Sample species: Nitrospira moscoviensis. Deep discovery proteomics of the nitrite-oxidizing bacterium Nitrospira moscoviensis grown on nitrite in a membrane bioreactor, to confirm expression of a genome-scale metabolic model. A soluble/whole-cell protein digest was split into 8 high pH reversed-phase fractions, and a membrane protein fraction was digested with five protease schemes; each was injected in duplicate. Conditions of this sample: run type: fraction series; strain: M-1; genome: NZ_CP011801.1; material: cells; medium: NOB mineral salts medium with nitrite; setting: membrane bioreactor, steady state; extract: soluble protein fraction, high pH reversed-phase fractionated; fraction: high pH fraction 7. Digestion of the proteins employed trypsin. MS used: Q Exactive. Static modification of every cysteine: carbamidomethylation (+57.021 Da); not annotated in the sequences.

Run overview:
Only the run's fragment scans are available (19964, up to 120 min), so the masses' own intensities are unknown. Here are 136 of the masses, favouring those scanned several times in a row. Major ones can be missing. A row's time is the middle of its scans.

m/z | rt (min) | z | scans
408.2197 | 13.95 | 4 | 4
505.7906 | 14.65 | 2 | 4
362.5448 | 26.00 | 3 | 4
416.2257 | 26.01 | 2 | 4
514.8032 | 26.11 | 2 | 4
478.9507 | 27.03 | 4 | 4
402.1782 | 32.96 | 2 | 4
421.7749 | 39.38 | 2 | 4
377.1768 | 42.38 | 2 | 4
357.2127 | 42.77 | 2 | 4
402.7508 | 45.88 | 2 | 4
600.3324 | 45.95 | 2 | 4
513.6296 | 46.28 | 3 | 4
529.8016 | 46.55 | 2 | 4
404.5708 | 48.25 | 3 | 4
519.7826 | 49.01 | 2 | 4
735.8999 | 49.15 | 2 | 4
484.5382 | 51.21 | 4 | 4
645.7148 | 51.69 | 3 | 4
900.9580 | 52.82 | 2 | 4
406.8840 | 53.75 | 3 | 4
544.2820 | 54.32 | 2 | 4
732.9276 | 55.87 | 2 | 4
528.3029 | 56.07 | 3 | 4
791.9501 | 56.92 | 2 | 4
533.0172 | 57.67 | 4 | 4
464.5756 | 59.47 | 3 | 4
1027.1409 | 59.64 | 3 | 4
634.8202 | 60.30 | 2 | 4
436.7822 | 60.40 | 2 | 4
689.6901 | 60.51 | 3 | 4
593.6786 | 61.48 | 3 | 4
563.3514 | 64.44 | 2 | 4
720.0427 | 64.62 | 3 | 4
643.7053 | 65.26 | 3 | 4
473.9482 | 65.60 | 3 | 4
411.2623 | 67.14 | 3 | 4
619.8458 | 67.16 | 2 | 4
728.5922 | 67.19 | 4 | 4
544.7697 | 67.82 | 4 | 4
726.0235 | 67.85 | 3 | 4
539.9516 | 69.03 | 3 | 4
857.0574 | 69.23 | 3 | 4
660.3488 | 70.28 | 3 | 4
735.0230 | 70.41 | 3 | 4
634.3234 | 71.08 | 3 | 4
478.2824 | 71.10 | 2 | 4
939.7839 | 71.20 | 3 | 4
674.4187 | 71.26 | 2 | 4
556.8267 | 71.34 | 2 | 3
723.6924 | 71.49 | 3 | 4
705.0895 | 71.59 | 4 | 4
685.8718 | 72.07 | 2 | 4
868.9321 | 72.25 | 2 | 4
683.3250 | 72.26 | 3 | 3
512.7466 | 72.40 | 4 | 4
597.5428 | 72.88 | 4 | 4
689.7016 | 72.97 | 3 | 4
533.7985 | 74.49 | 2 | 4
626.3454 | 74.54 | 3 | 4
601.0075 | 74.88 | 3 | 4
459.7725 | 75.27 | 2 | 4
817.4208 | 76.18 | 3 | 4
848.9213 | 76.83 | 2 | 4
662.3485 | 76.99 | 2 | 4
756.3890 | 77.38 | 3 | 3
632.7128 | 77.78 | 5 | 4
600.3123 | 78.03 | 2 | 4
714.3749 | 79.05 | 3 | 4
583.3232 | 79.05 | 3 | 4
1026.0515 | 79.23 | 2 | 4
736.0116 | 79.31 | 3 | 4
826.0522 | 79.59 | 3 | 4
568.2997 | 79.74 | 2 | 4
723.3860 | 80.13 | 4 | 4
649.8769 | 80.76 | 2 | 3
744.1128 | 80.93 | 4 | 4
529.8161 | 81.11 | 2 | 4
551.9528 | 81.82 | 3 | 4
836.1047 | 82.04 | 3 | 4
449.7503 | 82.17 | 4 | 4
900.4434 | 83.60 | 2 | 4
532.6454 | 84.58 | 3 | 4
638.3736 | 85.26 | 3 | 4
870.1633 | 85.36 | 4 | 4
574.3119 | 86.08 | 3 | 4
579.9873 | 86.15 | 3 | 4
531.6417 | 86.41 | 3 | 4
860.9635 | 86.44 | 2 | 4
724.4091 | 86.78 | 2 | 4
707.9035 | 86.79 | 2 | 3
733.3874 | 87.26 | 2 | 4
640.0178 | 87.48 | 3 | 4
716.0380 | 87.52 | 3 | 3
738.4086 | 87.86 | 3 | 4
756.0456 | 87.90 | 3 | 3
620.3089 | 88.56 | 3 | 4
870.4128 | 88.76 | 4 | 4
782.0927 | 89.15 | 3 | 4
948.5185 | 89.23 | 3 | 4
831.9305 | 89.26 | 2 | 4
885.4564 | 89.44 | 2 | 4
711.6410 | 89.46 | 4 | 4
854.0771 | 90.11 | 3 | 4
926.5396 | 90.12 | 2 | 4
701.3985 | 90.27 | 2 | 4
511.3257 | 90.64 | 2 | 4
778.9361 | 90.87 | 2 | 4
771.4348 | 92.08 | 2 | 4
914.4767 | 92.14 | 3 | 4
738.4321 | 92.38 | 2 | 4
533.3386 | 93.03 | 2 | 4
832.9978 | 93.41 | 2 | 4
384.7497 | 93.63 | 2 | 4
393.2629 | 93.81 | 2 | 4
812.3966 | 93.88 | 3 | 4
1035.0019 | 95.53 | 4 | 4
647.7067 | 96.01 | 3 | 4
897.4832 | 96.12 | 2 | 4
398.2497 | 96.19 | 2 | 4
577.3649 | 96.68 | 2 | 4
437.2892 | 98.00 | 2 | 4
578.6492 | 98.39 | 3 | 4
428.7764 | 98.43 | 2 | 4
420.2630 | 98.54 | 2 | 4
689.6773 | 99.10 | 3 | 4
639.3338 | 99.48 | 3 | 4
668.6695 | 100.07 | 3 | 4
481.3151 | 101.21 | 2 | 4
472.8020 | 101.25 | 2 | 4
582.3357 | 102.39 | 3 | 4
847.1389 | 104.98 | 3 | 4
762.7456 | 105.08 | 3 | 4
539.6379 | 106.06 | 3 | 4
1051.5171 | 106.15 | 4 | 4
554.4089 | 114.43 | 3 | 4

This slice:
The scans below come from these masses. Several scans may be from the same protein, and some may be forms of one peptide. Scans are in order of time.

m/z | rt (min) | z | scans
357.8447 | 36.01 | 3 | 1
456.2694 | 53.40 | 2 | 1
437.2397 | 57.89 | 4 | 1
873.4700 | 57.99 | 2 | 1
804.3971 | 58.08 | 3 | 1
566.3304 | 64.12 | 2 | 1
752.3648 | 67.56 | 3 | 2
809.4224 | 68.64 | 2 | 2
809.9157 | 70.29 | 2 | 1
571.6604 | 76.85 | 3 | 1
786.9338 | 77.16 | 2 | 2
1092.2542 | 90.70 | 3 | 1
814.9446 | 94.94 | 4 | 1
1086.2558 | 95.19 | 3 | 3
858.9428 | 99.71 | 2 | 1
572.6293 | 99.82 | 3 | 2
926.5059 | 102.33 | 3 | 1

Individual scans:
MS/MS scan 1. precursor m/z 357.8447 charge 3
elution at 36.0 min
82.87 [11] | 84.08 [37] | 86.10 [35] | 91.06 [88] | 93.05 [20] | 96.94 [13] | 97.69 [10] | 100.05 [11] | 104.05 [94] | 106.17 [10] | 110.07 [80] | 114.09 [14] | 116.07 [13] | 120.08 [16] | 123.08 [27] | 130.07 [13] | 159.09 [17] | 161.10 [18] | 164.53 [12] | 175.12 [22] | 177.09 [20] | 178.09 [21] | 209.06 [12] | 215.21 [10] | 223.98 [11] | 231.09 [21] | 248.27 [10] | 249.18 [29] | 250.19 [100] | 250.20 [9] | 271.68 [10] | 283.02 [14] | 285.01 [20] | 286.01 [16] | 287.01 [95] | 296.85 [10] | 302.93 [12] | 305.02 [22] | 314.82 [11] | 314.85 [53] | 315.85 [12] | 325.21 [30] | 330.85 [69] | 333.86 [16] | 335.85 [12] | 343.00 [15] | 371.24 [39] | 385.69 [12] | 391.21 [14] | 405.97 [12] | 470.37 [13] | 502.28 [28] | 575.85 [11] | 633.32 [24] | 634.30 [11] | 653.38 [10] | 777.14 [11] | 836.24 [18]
Identified fragments: y1 +R = 175.12, y3 +PV = 371.24, y4 +M = 502.28, y5 +M = 633.32, y6++ +H = 385.69, immonium L/I = 86.10, immonium M = 104.05, immonium H = 110.07
Peptide call: MGIHMMPVR
Probability: 0.98

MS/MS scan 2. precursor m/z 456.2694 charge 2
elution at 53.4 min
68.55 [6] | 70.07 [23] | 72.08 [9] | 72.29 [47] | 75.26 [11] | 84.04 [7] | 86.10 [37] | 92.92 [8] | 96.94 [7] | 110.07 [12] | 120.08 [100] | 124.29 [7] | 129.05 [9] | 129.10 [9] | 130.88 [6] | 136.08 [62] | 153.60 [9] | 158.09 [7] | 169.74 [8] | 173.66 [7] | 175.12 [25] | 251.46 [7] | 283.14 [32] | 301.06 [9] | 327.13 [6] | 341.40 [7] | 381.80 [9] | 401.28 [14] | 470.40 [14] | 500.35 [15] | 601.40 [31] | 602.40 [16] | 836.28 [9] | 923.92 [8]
Identified fragments: y1 +R = 175.12, y3 +IL = 401.28, y4 +V = 500.35, y5 +T = 601.40, y1-NH3 = 158.09, a2 = 283.14, immonium V = 72.08, immonium L/I = 86.10, immonium F = 120.08, immonium Y = 136.08
Peptide call: FYTVILR
Probability: 0.98

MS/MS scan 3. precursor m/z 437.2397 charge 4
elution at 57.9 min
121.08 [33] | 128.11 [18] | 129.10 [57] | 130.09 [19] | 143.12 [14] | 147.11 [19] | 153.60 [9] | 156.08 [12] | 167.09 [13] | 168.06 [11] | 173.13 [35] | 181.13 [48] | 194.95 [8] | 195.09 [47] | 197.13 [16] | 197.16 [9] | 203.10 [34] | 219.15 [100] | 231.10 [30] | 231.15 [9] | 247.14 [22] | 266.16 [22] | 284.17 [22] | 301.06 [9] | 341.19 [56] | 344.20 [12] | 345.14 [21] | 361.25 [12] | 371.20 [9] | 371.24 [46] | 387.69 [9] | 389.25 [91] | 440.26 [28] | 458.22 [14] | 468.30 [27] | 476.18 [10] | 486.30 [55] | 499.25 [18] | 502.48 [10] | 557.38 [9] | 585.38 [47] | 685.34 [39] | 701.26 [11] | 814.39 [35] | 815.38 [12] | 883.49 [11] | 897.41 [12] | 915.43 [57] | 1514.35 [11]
Identified fragments: y1 +K = 147.11, y2 +H = 284.17, y3 +G = 341.19, y4 +V = 440.26, y6 +NM = 685.34, y7 +E = 814.39, y8 +T = 915.43, y8++ = 458.22, b3 +KFI = 389.25, b4 +P = 486.30, b5 +V = 585.38, y1-H2O = 129.10, y1-NH3 = 130.09, y2-H2O = 266.16, b3-H2O = 371.24, b4-H2O = 468.30, a5 = 557.38, int. GH-CO = 167.09, int. GH = 195.09, int. PV = 197.13, int. TE-CO = 203.10, int. VF-CO = 219.15, int. TE = 231.10, int. VF = 247.14, int. PVF = 344.20, int. TEN = 345.14, int. TENM = 476.18
Peptide call: KFIPVFVTENMVGHK
Probability: 0.99

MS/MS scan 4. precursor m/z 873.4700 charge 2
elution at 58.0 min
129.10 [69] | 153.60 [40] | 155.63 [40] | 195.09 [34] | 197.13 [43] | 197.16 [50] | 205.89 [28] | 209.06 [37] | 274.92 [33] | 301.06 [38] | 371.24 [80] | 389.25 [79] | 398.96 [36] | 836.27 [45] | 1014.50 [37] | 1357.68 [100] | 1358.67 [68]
Identified fragments: y9 = 1014.50, y12 +PVF = 1357.68, b3 +KFI = 389.25, y1-H2O = 129.10, b3-H2O = 371.24
Peptide call: KFIPVFVTENMVGHK
Probability: 0.60

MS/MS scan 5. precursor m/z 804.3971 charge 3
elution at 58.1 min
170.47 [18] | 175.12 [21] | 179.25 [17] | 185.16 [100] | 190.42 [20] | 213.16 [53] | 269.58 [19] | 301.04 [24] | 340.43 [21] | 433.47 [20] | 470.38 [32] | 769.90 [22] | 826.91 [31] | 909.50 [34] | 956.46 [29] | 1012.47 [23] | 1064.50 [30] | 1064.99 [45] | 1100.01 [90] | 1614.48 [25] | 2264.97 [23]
Identified fragments: y1 +R = 175.12, y7 = 909.50, y12++ = 769.90, y13++ +N = 826.91, y15++ +CV = 956.46, y17++ +SE = 1064.50, y18++ +A = 1100.01, b2 +LV = 213.16, y16-NH3++ = 1012.47, a2 = 185.16
Peptide call: LVASECVNWQLSDLQAEHRR
Probability: 0.90

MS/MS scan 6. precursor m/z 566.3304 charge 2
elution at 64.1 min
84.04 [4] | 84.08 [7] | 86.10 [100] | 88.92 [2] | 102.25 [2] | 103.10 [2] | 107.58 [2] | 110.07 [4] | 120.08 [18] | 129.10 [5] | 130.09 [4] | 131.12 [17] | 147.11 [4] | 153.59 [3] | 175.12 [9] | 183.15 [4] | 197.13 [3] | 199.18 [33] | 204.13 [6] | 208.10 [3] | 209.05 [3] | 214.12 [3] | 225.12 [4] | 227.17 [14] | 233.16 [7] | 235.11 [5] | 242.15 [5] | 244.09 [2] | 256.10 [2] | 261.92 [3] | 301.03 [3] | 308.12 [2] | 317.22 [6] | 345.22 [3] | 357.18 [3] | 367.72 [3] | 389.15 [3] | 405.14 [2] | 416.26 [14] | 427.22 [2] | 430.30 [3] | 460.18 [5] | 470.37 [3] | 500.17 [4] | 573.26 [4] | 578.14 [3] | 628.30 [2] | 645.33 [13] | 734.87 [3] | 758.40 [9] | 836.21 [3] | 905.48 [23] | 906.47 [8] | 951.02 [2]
Identified fragments: y1 +R = 175.12, y3 +GL = 345.22, y4 +A = 416.26, y6 +ND = 645.33, y7 +I = 758.40, y8 +F = 905.48, b2 +II = 227.17, y6-NH3 = 628.30, a2 = 199.18, int. AGL = 242.15, int. DAG = 244.09, int. DAGL = 357.18, immonium L/I = 86.10, immonium F = 120.08
Peptide call: IIFINDAGLR
Probability: 0.99

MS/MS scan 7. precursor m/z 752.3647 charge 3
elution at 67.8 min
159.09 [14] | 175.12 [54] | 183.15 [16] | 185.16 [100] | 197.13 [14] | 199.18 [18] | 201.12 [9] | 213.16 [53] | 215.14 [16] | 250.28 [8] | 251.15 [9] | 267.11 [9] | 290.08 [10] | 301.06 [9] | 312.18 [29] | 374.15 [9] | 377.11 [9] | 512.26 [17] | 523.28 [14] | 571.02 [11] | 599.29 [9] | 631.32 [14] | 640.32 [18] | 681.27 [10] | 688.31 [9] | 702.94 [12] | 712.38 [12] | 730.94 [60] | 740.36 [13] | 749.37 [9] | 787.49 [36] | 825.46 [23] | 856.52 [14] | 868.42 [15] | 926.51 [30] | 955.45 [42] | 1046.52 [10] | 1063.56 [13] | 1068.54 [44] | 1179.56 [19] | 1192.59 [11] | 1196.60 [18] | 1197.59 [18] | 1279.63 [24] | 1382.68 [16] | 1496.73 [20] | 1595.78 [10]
Identified fragments: y1 +R = 175.12, y2 +H = 312.18, y4 +AE = 512.26, y5 +Q = 640.32, y7 +DL = 868.42, y8 +S = 955.45, y9 +L = 1068.54, y10 +Q = 1196.60, y11 +W = 1382.68, y12 +N = 1496.73, y13 +V = 1595.78, b2 +LV = 213.16, y10-NH3 = 1179.56, y12-NH3++ = 740.36, a2 = 185.16, int. LS = 201.12, int. EH = 267.11, int. EC = 290.08, int. CVN = 374.15, int. SEC = 377.11, immonium W = 159.09
Peptide call: LVASECVNWQLSDLQAEHR
Probability: 0.99

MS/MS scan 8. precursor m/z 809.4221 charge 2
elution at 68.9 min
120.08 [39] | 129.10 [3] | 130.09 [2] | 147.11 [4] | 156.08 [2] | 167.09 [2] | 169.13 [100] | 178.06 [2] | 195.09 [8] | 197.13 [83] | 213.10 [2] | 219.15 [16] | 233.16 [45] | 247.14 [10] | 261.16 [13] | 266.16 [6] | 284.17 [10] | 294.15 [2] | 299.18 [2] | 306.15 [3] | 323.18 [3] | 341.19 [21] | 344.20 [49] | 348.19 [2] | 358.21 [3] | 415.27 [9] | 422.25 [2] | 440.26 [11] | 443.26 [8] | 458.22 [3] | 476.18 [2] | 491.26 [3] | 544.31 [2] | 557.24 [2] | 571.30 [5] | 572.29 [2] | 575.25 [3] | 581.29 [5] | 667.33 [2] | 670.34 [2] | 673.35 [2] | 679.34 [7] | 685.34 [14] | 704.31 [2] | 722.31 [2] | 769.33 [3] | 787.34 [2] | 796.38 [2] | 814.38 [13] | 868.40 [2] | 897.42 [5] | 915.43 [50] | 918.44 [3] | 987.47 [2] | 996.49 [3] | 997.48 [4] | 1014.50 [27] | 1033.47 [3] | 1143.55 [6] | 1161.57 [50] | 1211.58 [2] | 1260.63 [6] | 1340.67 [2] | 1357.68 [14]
Compared with scan 3, the neutral mass is about 128.10 Da lighter. The peaks in common include scan 3's y1, y2, y3, y4, y6, y7, y8 and y8++. Shifted by that mass: that scan's b3 to 261.16 (b2 here), b4 to 358.21 (b3 here).
Identified fragments: y1 +K = 147.11, y2 +H = 284.17, y3 +G = 341.19, y4 +V = 440.26, y5 +M = 571.30, y6 +N = 685.34, y7 +E = 814.38, y8 +T = 915.43, y8++ = 458.22, y9 +V = 1014.50, y10 +F = 1161.57, y10++ = 581.29, y11 +V = 1260.63, y12 +P = 1357.68, y12++ = 679.34, b2 +FI = 261.16, b3 +P = 358.21, y1-H2O = 129.10, y1-NH3 = 130.09, y2-H2O = 266.16, y3-H2O = 323.18, y4-H2O = 422.25, y7-H2O = 796.38, y8-H2O = 897.42, y9-H2O = 996.49, y9-NH3 = 997.48, y10-H2O = 1143.55, y12-NH3 = 1340.67, y12-H2O++ = 670.34, a2 = 233.16, int. GH-CO = 167.09, int. PV-CO = 169.13, int. GH = 195.09, int. PV = 197.13, int. VF-CO = 219.15, int. VF = 247.14, int. VGH = 294.15, int. PVF = 344.20, int. FVT = 348.19, int. PVFV = 443.26, int. TENM = 476.18, int. PVFVT = 544.31, int. PVFVTE = 673.35, immonium F = 120.08
Peptide call: FIPVFVTENMVGHK
Probability: 0.99

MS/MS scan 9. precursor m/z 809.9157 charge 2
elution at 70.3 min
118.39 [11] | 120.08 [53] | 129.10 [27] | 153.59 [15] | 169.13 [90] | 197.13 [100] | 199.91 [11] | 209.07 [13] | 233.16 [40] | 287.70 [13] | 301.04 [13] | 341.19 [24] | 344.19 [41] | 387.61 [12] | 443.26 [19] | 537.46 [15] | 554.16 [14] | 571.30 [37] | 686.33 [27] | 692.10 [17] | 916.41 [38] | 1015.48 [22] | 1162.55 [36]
Against scan 8, this peptide measures about 0.99 Da heavier. Shared peaks include scan 8's y3 and y5. Moved by the same mass: scan 8's y6 to 686.33, y8 to 916.41, y9 to 1015.48, y10 to 1162.55.
Identified fragments: y3 +GHK = 341.19, y5 +MV = 571.30, y6 +N(deam) = 686.33, y8 +TE = 916.41, y9 +V = 1015.48, y10 +F = 1162.55, y1-H2O = 129.10, a2 = 233.16, int. PV-CO = 169.13, int. PV = 197.13, int. PVF = 344.19, int. PVFV = 443.26, immonium F = 120.08
Peptide call: FIPVFVTEN(deam)MVGHK
Probability: 0.90

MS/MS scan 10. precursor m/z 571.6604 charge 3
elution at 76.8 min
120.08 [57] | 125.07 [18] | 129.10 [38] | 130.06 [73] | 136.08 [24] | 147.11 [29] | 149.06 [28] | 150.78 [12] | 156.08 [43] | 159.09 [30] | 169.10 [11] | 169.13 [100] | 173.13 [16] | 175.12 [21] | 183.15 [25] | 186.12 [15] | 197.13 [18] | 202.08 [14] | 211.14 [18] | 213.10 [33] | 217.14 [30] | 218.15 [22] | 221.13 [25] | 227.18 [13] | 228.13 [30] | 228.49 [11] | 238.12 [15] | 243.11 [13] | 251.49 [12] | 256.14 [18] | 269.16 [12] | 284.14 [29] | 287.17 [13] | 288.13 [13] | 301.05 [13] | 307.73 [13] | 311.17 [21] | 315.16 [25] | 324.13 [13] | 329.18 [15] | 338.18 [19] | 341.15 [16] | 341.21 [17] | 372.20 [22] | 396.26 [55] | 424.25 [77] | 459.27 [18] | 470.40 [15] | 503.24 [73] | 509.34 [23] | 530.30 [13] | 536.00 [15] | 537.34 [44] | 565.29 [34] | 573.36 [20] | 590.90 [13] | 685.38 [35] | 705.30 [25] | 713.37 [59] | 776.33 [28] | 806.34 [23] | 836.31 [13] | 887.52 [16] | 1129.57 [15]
Identified fragments: y1 +K = 147.11, y2 +A = 218.15, y5 +LLE = 573.36, y8 +SNI = 887.52, b3 +RNT = 372.20, b4 +M = 503.24, b6 +PI = 713.37, y1-H2O = 129.10, y3-H2O = 329.18, a6 = 685.38
Peptide call: RNTMPILSNILLEAK
Probability: 0.99

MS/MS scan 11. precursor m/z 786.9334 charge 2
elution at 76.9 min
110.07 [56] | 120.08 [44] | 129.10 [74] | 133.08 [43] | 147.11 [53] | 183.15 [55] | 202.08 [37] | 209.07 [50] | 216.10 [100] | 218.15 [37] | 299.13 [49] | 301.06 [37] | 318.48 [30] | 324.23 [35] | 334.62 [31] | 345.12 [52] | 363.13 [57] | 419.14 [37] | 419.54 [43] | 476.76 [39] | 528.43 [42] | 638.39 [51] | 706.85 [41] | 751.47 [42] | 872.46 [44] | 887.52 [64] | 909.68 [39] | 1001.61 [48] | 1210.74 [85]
Compared with scan 10, this peptide measures about 140.11 Da lighter. Recurring here: scan 10's y1, y2 and y8. Shifted by that mass: scan 10's b4 to 363.13 (b3 here).
Identified fragments: y1 +K = 147.11, y2 +A = 218.15, y8 = 887.52, y11 +PIL = 1210.74, b2 +NT = 216.10, b3 +M(ox) = 363.13, y1-H2O = 129.10, b3-CH4SO = 299.13, b3-H2O = 345.12, int. PIL = 324.23, int. PILSNI = 638.39
Peptide call: NTM(ox)PILSNILLEAK
Probability: 0.90

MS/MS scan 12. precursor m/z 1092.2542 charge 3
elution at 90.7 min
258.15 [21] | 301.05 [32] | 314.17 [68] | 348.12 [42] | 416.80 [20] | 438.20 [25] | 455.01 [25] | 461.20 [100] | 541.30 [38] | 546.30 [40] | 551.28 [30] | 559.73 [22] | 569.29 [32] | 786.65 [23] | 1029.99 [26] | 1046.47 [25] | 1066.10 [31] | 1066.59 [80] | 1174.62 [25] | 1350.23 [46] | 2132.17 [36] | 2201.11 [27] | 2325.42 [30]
Identified fragments: y20++ = 1066.10, y26++ = 1350.23, b3 +IEA = 314.17, b4 +M(ox) = 461.20, y2-NH3 = 258.15, b21-CH4SO = 2132.17, int. EAM(ox) = 348.12, int. PETAGL = 569.29
Peptide call: IEAM(ox)LPETAGLPVEAPRPPLPPFSVTTAVQK as its M+2 isotope
Probability: 0.60

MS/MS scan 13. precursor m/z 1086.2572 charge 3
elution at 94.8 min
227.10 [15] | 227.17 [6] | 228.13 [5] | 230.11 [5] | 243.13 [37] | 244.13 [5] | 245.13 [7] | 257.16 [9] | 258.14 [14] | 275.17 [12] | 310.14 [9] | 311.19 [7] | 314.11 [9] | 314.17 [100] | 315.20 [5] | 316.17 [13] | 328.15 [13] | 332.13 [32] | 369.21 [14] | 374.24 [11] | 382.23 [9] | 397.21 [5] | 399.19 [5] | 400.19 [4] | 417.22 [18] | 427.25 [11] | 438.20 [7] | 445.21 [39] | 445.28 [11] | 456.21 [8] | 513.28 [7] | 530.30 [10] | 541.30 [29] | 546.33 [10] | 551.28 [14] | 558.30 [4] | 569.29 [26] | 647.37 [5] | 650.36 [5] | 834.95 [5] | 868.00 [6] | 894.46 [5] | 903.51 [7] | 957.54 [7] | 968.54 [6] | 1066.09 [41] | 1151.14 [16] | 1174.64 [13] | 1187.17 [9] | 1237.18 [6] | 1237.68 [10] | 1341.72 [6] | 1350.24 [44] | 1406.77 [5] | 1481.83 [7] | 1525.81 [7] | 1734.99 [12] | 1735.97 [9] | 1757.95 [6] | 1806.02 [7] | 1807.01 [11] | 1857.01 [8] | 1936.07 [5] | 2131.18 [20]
Identified fragments: y2 +QK = 275.17, y3 +V = 374.24, y4 +A = 445.28, y5 +T = 546.33, y6 +T = 647.37, y11 = 1174.64, y14 +PPL = 1481.83, y16 +PR = 1734.99, y16++ = 868.00, y17 +A = 1806.02, y17++ = 903.51, y20 +PVE = 2131.18, y20++ = 1066.09, y22++ +GL = 1151.14, y24++ +TA = 1237.18, y26++ +PE = 1350.24, b2 +IE = 243.13, b3 +A = 314.17, b4 +M = 445.21, b5 +L = 558.30, b27++ = 1406.77, y2-H2O = 257.16, y2-NH3 = 258.14, y10-H2O++ = 530.30, y26-NH3++ = 1341.72, b17-H2O = 1757.95, a4 = 417.22, int. PE = 227.10, int. VQ = 228.13, int. TAG = 230.11, int. ML = 245.13, int. PET-H2O = 310.14, int. EAM-H2O = 314.11, int. AML = 316.17, int. PET = 328.15, int. EAM = 332.13, int. PVEA = 397.21, int. PETAG = 456.21, int. PETAGL = 569.29, int. PVEAPR = 650.36, y24++ 13C = 1237.68, y17 13C = 1807.01
Peptide call: IEAMLPETAGLPVEAPRPPLPPFSVTTAVQK
Probability: 0.99

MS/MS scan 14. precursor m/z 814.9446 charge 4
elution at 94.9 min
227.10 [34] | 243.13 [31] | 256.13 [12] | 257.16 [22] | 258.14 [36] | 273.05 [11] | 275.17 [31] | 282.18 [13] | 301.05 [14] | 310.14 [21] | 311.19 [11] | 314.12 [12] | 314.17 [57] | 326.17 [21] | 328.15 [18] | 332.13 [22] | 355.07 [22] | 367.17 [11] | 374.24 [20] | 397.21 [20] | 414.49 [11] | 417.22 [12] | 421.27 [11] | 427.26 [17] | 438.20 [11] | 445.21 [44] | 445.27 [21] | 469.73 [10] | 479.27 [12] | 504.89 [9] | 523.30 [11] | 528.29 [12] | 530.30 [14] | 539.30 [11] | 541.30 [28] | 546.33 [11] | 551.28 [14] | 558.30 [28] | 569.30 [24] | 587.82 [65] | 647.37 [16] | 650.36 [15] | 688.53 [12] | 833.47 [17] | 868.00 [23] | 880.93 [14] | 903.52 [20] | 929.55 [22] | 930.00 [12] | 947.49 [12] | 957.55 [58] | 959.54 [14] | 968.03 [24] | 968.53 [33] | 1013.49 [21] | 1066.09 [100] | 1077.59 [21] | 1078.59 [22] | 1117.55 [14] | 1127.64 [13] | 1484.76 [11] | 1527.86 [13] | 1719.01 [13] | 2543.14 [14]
Same neutral mass as scan 13, at another charge and at about the same time. Shared peaks include scan 13's y2, y3, y4, y5, y6, y16++, y17++ and y20++.
Identified fragments: y2 +QK = 275.17, y3 +V = 374.24, y4 +A = 445.27, y5 +T = 546.33, y6 +T = 647.37, y8 +SV = 833.47, y10 +PF = 1077.59, y10++ = 539.30, y11++ +P = 587.82, y16++ = 868.00, y17++ +A = 903.52, y18++ +E = 968.03, y20++ +PV = 1066.09, b2 +IE = 243.13, b3 +A = 314.17, b4 +M = 445.21, b5 +L = 558.30, b10 = 1013.49, y2-H2O = 257.16, y2-NH3 = 258.14, y10-H2O++ = 530.30, y18-NH3++ = 959.54, a4 = 417.22, int. PE = 227.10, int. PET-H2O = 310.14, int. EAM-H2O = 314.12, int. PVE = 326.17, int. PET = 328.15, int. EAM = 332.13, int. PVEA = 397.21, int. PVEAPR = 650.36, y18++ 13C = 968.53, y10 13C = 1078.59
Peptide call: IEAMLPETAGLPVEAPRPPLPPFSVTTAVQK
Probability: 0.99

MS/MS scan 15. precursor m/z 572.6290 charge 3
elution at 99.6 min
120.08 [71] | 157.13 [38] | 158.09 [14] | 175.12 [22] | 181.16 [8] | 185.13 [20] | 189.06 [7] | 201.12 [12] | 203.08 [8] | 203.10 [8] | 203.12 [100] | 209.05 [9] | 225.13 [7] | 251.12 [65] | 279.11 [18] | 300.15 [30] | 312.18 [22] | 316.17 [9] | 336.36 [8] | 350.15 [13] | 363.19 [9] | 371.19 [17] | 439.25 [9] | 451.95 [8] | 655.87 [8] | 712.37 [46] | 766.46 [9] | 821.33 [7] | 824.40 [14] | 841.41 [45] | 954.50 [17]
Identified fragments: y1 +R = 175.12, y2 +H = 312.18, y6 = 712.37, y7 +E = 841.41, y8 +L = 954.50, b2 +FM = 279.11, b3 +A = 350.15, a2 = 251.12, int. AL-CO = 157.13, int. AL = 185.13, int. MA = 203.08, int. LAD = 300.15, int. MAL = 316.17, int. ALAD = 371.19, immonium F = 120.08
Peptide call: FMALADLLEGTLEHR
Probability: 0.99

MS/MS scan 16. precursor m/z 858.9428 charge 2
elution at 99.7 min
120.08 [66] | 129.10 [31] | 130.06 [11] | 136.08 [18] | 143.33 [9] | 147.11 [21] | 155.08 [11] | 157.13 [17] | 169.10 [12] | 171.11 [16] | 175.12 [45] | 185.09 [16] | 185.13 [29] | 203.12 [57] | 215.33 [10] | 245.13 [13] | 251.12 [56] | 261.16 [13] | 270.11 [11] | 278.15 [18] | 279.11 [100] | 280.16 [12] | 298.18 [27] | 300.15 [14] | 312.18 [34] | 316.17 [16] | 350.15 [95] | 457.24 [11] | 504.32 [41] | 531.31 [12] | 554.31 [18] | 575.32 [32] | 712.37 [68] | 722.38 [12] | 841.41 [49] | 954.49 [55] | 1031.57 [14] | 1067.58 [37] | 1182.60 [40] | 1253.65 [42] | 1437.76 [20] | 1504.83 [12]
Identified fragments: y1 +R = 175.12, y2 +H = 312.18, y4 +LE = 554.31, y6 +GT = 712.37, y7 +E = 841.41, y8 +L = 954.49, y9 +L = 1067.58, y10 +D = 1182.60, y11 +A = 1253.65, y13 +AL = 1437.76, b2 +FM = 279.11, b3 +A = 350.15, a2 = 251.12, int. AL-CO = 157.13, int. AL = 185.13, int. LAD = 300.15, int. MAL = 316.17, immonium F = 120.08
Peptide call: FMALADLLEGTLEHR as its M+1 isotope
Probability: 0.99

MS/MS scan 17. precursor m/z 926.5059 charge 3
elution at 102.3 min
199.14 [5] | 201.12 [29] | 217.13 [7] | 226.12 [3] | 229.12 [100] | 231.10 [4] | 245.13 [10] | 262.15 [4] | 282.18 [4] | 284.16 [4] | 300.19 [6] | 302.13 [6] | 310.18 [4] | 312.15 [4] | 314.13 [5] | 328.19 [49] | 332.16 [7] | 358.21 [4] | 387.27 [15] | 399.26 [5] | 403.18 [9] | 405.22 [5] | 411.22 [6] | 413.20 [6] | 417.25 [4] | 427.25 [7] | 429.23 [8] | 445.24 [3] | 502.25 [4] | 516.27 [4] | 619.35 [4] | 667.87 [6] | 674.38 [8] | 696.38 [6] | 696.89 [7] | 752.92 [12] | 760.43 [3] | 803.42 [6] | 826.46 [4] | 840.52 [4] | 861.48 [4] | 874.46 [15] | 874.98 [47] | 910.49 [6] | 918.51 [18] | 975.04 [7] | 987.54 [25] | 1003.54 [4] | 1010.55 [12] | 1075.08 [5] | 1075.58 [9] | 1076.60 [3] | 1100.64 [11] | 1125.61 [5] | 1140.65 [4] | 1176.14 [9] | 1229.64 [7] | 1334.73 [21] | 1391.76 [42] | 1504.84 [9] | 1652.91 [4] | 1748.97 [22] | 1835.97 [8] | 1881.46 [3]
Identified fragments: y3 +VLR = 387.27, y6 +ATD = 674.38, y7 +E = 803.42, y8 +A = 874.46, y9 +L = 987.54, y10 +I = 1100.64, y11++ +H = 619.35, y12 +P = 1334.73, y12++ = 667.87, y13 +G = 1391.76, y13++ = 696.38, y14 +I = 1504.84, y14++ = 752.92, y15++ +F = 826.46, y16 +P = 1748.97, y16++ = 874.98, y17 +S = 1835.97, y17++ = 918.51, y18++ +L = 975.04, y19++ +A = 1010.55, y20++ +E = 1075.08, y21++ +T = 1125.61, y22++ +T = 1176.14, b2 +VE = 229.12, b3 +V = 328.19, b4 +V = 427.25, b3-H2O = 310.18, a2 = 201.12, a3 = 300.19, a4 = 399.26, int. VV = 199.14, int. PF-CO = 217.13, int. TE = 231.10, int. PF = 245.13, int. TEA = 302.13, int. SPF = 332.16, int. PFI = 358.21, int. TTEA = 403.18, int. IGPH = 405.22, int. EVVT = 429.23, int. LSPF = 445.24, y13++ 13C = 696.89, y20++ 13C = 1075.58
Peptide call: VEVVTTEALSPFIGPHILAEATDVLR
Probability: 0.99

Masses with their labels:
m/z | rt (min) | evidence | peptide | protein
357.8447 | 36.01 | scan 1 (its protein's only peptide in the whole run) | MGIHMMPVR | Putative Serine protease (A0A0K2G9Z8) (rests on one peptide)
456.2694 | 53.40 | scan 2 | FYTVILR | histidine kinase (A0A0K2GHE1)
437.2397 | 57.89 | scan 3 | KFIPVFVTENMVGHK | rpsS
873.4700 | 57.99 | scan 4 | KFIPVFVTENMVGHK (uncertain) | rpsS, if the peptide is right
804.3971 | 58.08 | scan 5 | LVASECVNWQLSDLQAEHRR | Uncharacterized protein (A0A0K2GHC7)
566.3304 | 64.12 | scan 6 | IIFINDAGLR | histidine kinase (A0A0K2GHE1)
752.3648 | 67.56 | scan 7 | LVASECVNWQLSDLQAEHR | Uncharacterized protein (A0A0K2GHC7)
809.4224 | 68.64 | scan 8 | FIPVFVTENMVGHK | rpsS
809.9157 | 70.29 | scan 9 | FIPVFVTEN(deam)MVGHK | rpsS
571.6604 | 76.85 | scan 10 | RNTMPILSNILLEAK | dnaN
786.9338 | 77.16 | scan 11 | NTM(ox)PILSNILLEAK | dnaN
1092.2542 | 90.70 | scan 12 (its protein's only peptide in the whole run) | IEAM(ox)LPETAGLPVEAPRPPLPPFSVTTAVQK as its M+2 isotope (uncertain) | 50S ribosomal protein L21 (A0A0K2G9U1), if the peptide is right (rests on one peptide)
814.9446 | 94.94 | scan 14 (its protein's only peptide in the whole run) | IEAMLPETAGLPVEAPRPPLPPFSVTTAVQK | 50S ribosomal protein L21 (A0A0K2G9U1) (rests on one peptide)
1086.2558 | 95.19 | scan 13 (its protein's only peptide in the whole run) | IEAMLPETAGLPVEAPRPPLPPFSVTTAVQK | 50S ribosomal protein L21 (A0A0K2G9U1) (rests on one peptide)
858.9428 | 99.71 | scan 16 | FMALADLLEGTLEHR as its M+1 isotope | Polymerase nucleotidyl transferase domain-containing protein (A0A0K2GG52)
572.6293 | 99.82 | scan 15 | FMALADLLEGTLEHR | Polymerase nucleotidyl transferase domain-containing protein (A0A0K2GG52)
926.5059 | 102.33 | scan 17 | VEVVTTEALSPFIGPHILAEATDVLR | a variant or close relative of Polymerase nucleotidyl transferase domain-containing protein (A0A0K2GG52)

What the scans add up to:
- Scans 2 and 6: 2 peptides of histidine kinase (NITMOv2_3991, A0A0K2GHE1). These scans cover residues 264-270 and 308-317 of its 637 residues.
- Scans 3, 8 and 9: 2 peptides of Small ribosomal subunit protein uS19 (rpsS, A0A0K2G9L0). These scans cover residues 56-70 of its 95 residues. Scan 4 may belong here too.
- Scans 5 and 7: 2 peptides of Uncharacterized protein (NITMOv2_3625, A0A0K2GHC7). These scans cover residues 118-137 of its 337 residues.
- Scans 10 and 11: 2 peptides of Beta sliding clamp (dnaN, A0A0K2G663). These scans cover residues 24-38 of its 375 residues.
- Scans 15, 16 and 17: 2 peptides of Polymerase nucleotidyl transferase domain-containing protein (NITMOv2_3208, A0A0K2GG52) or of its close relatives.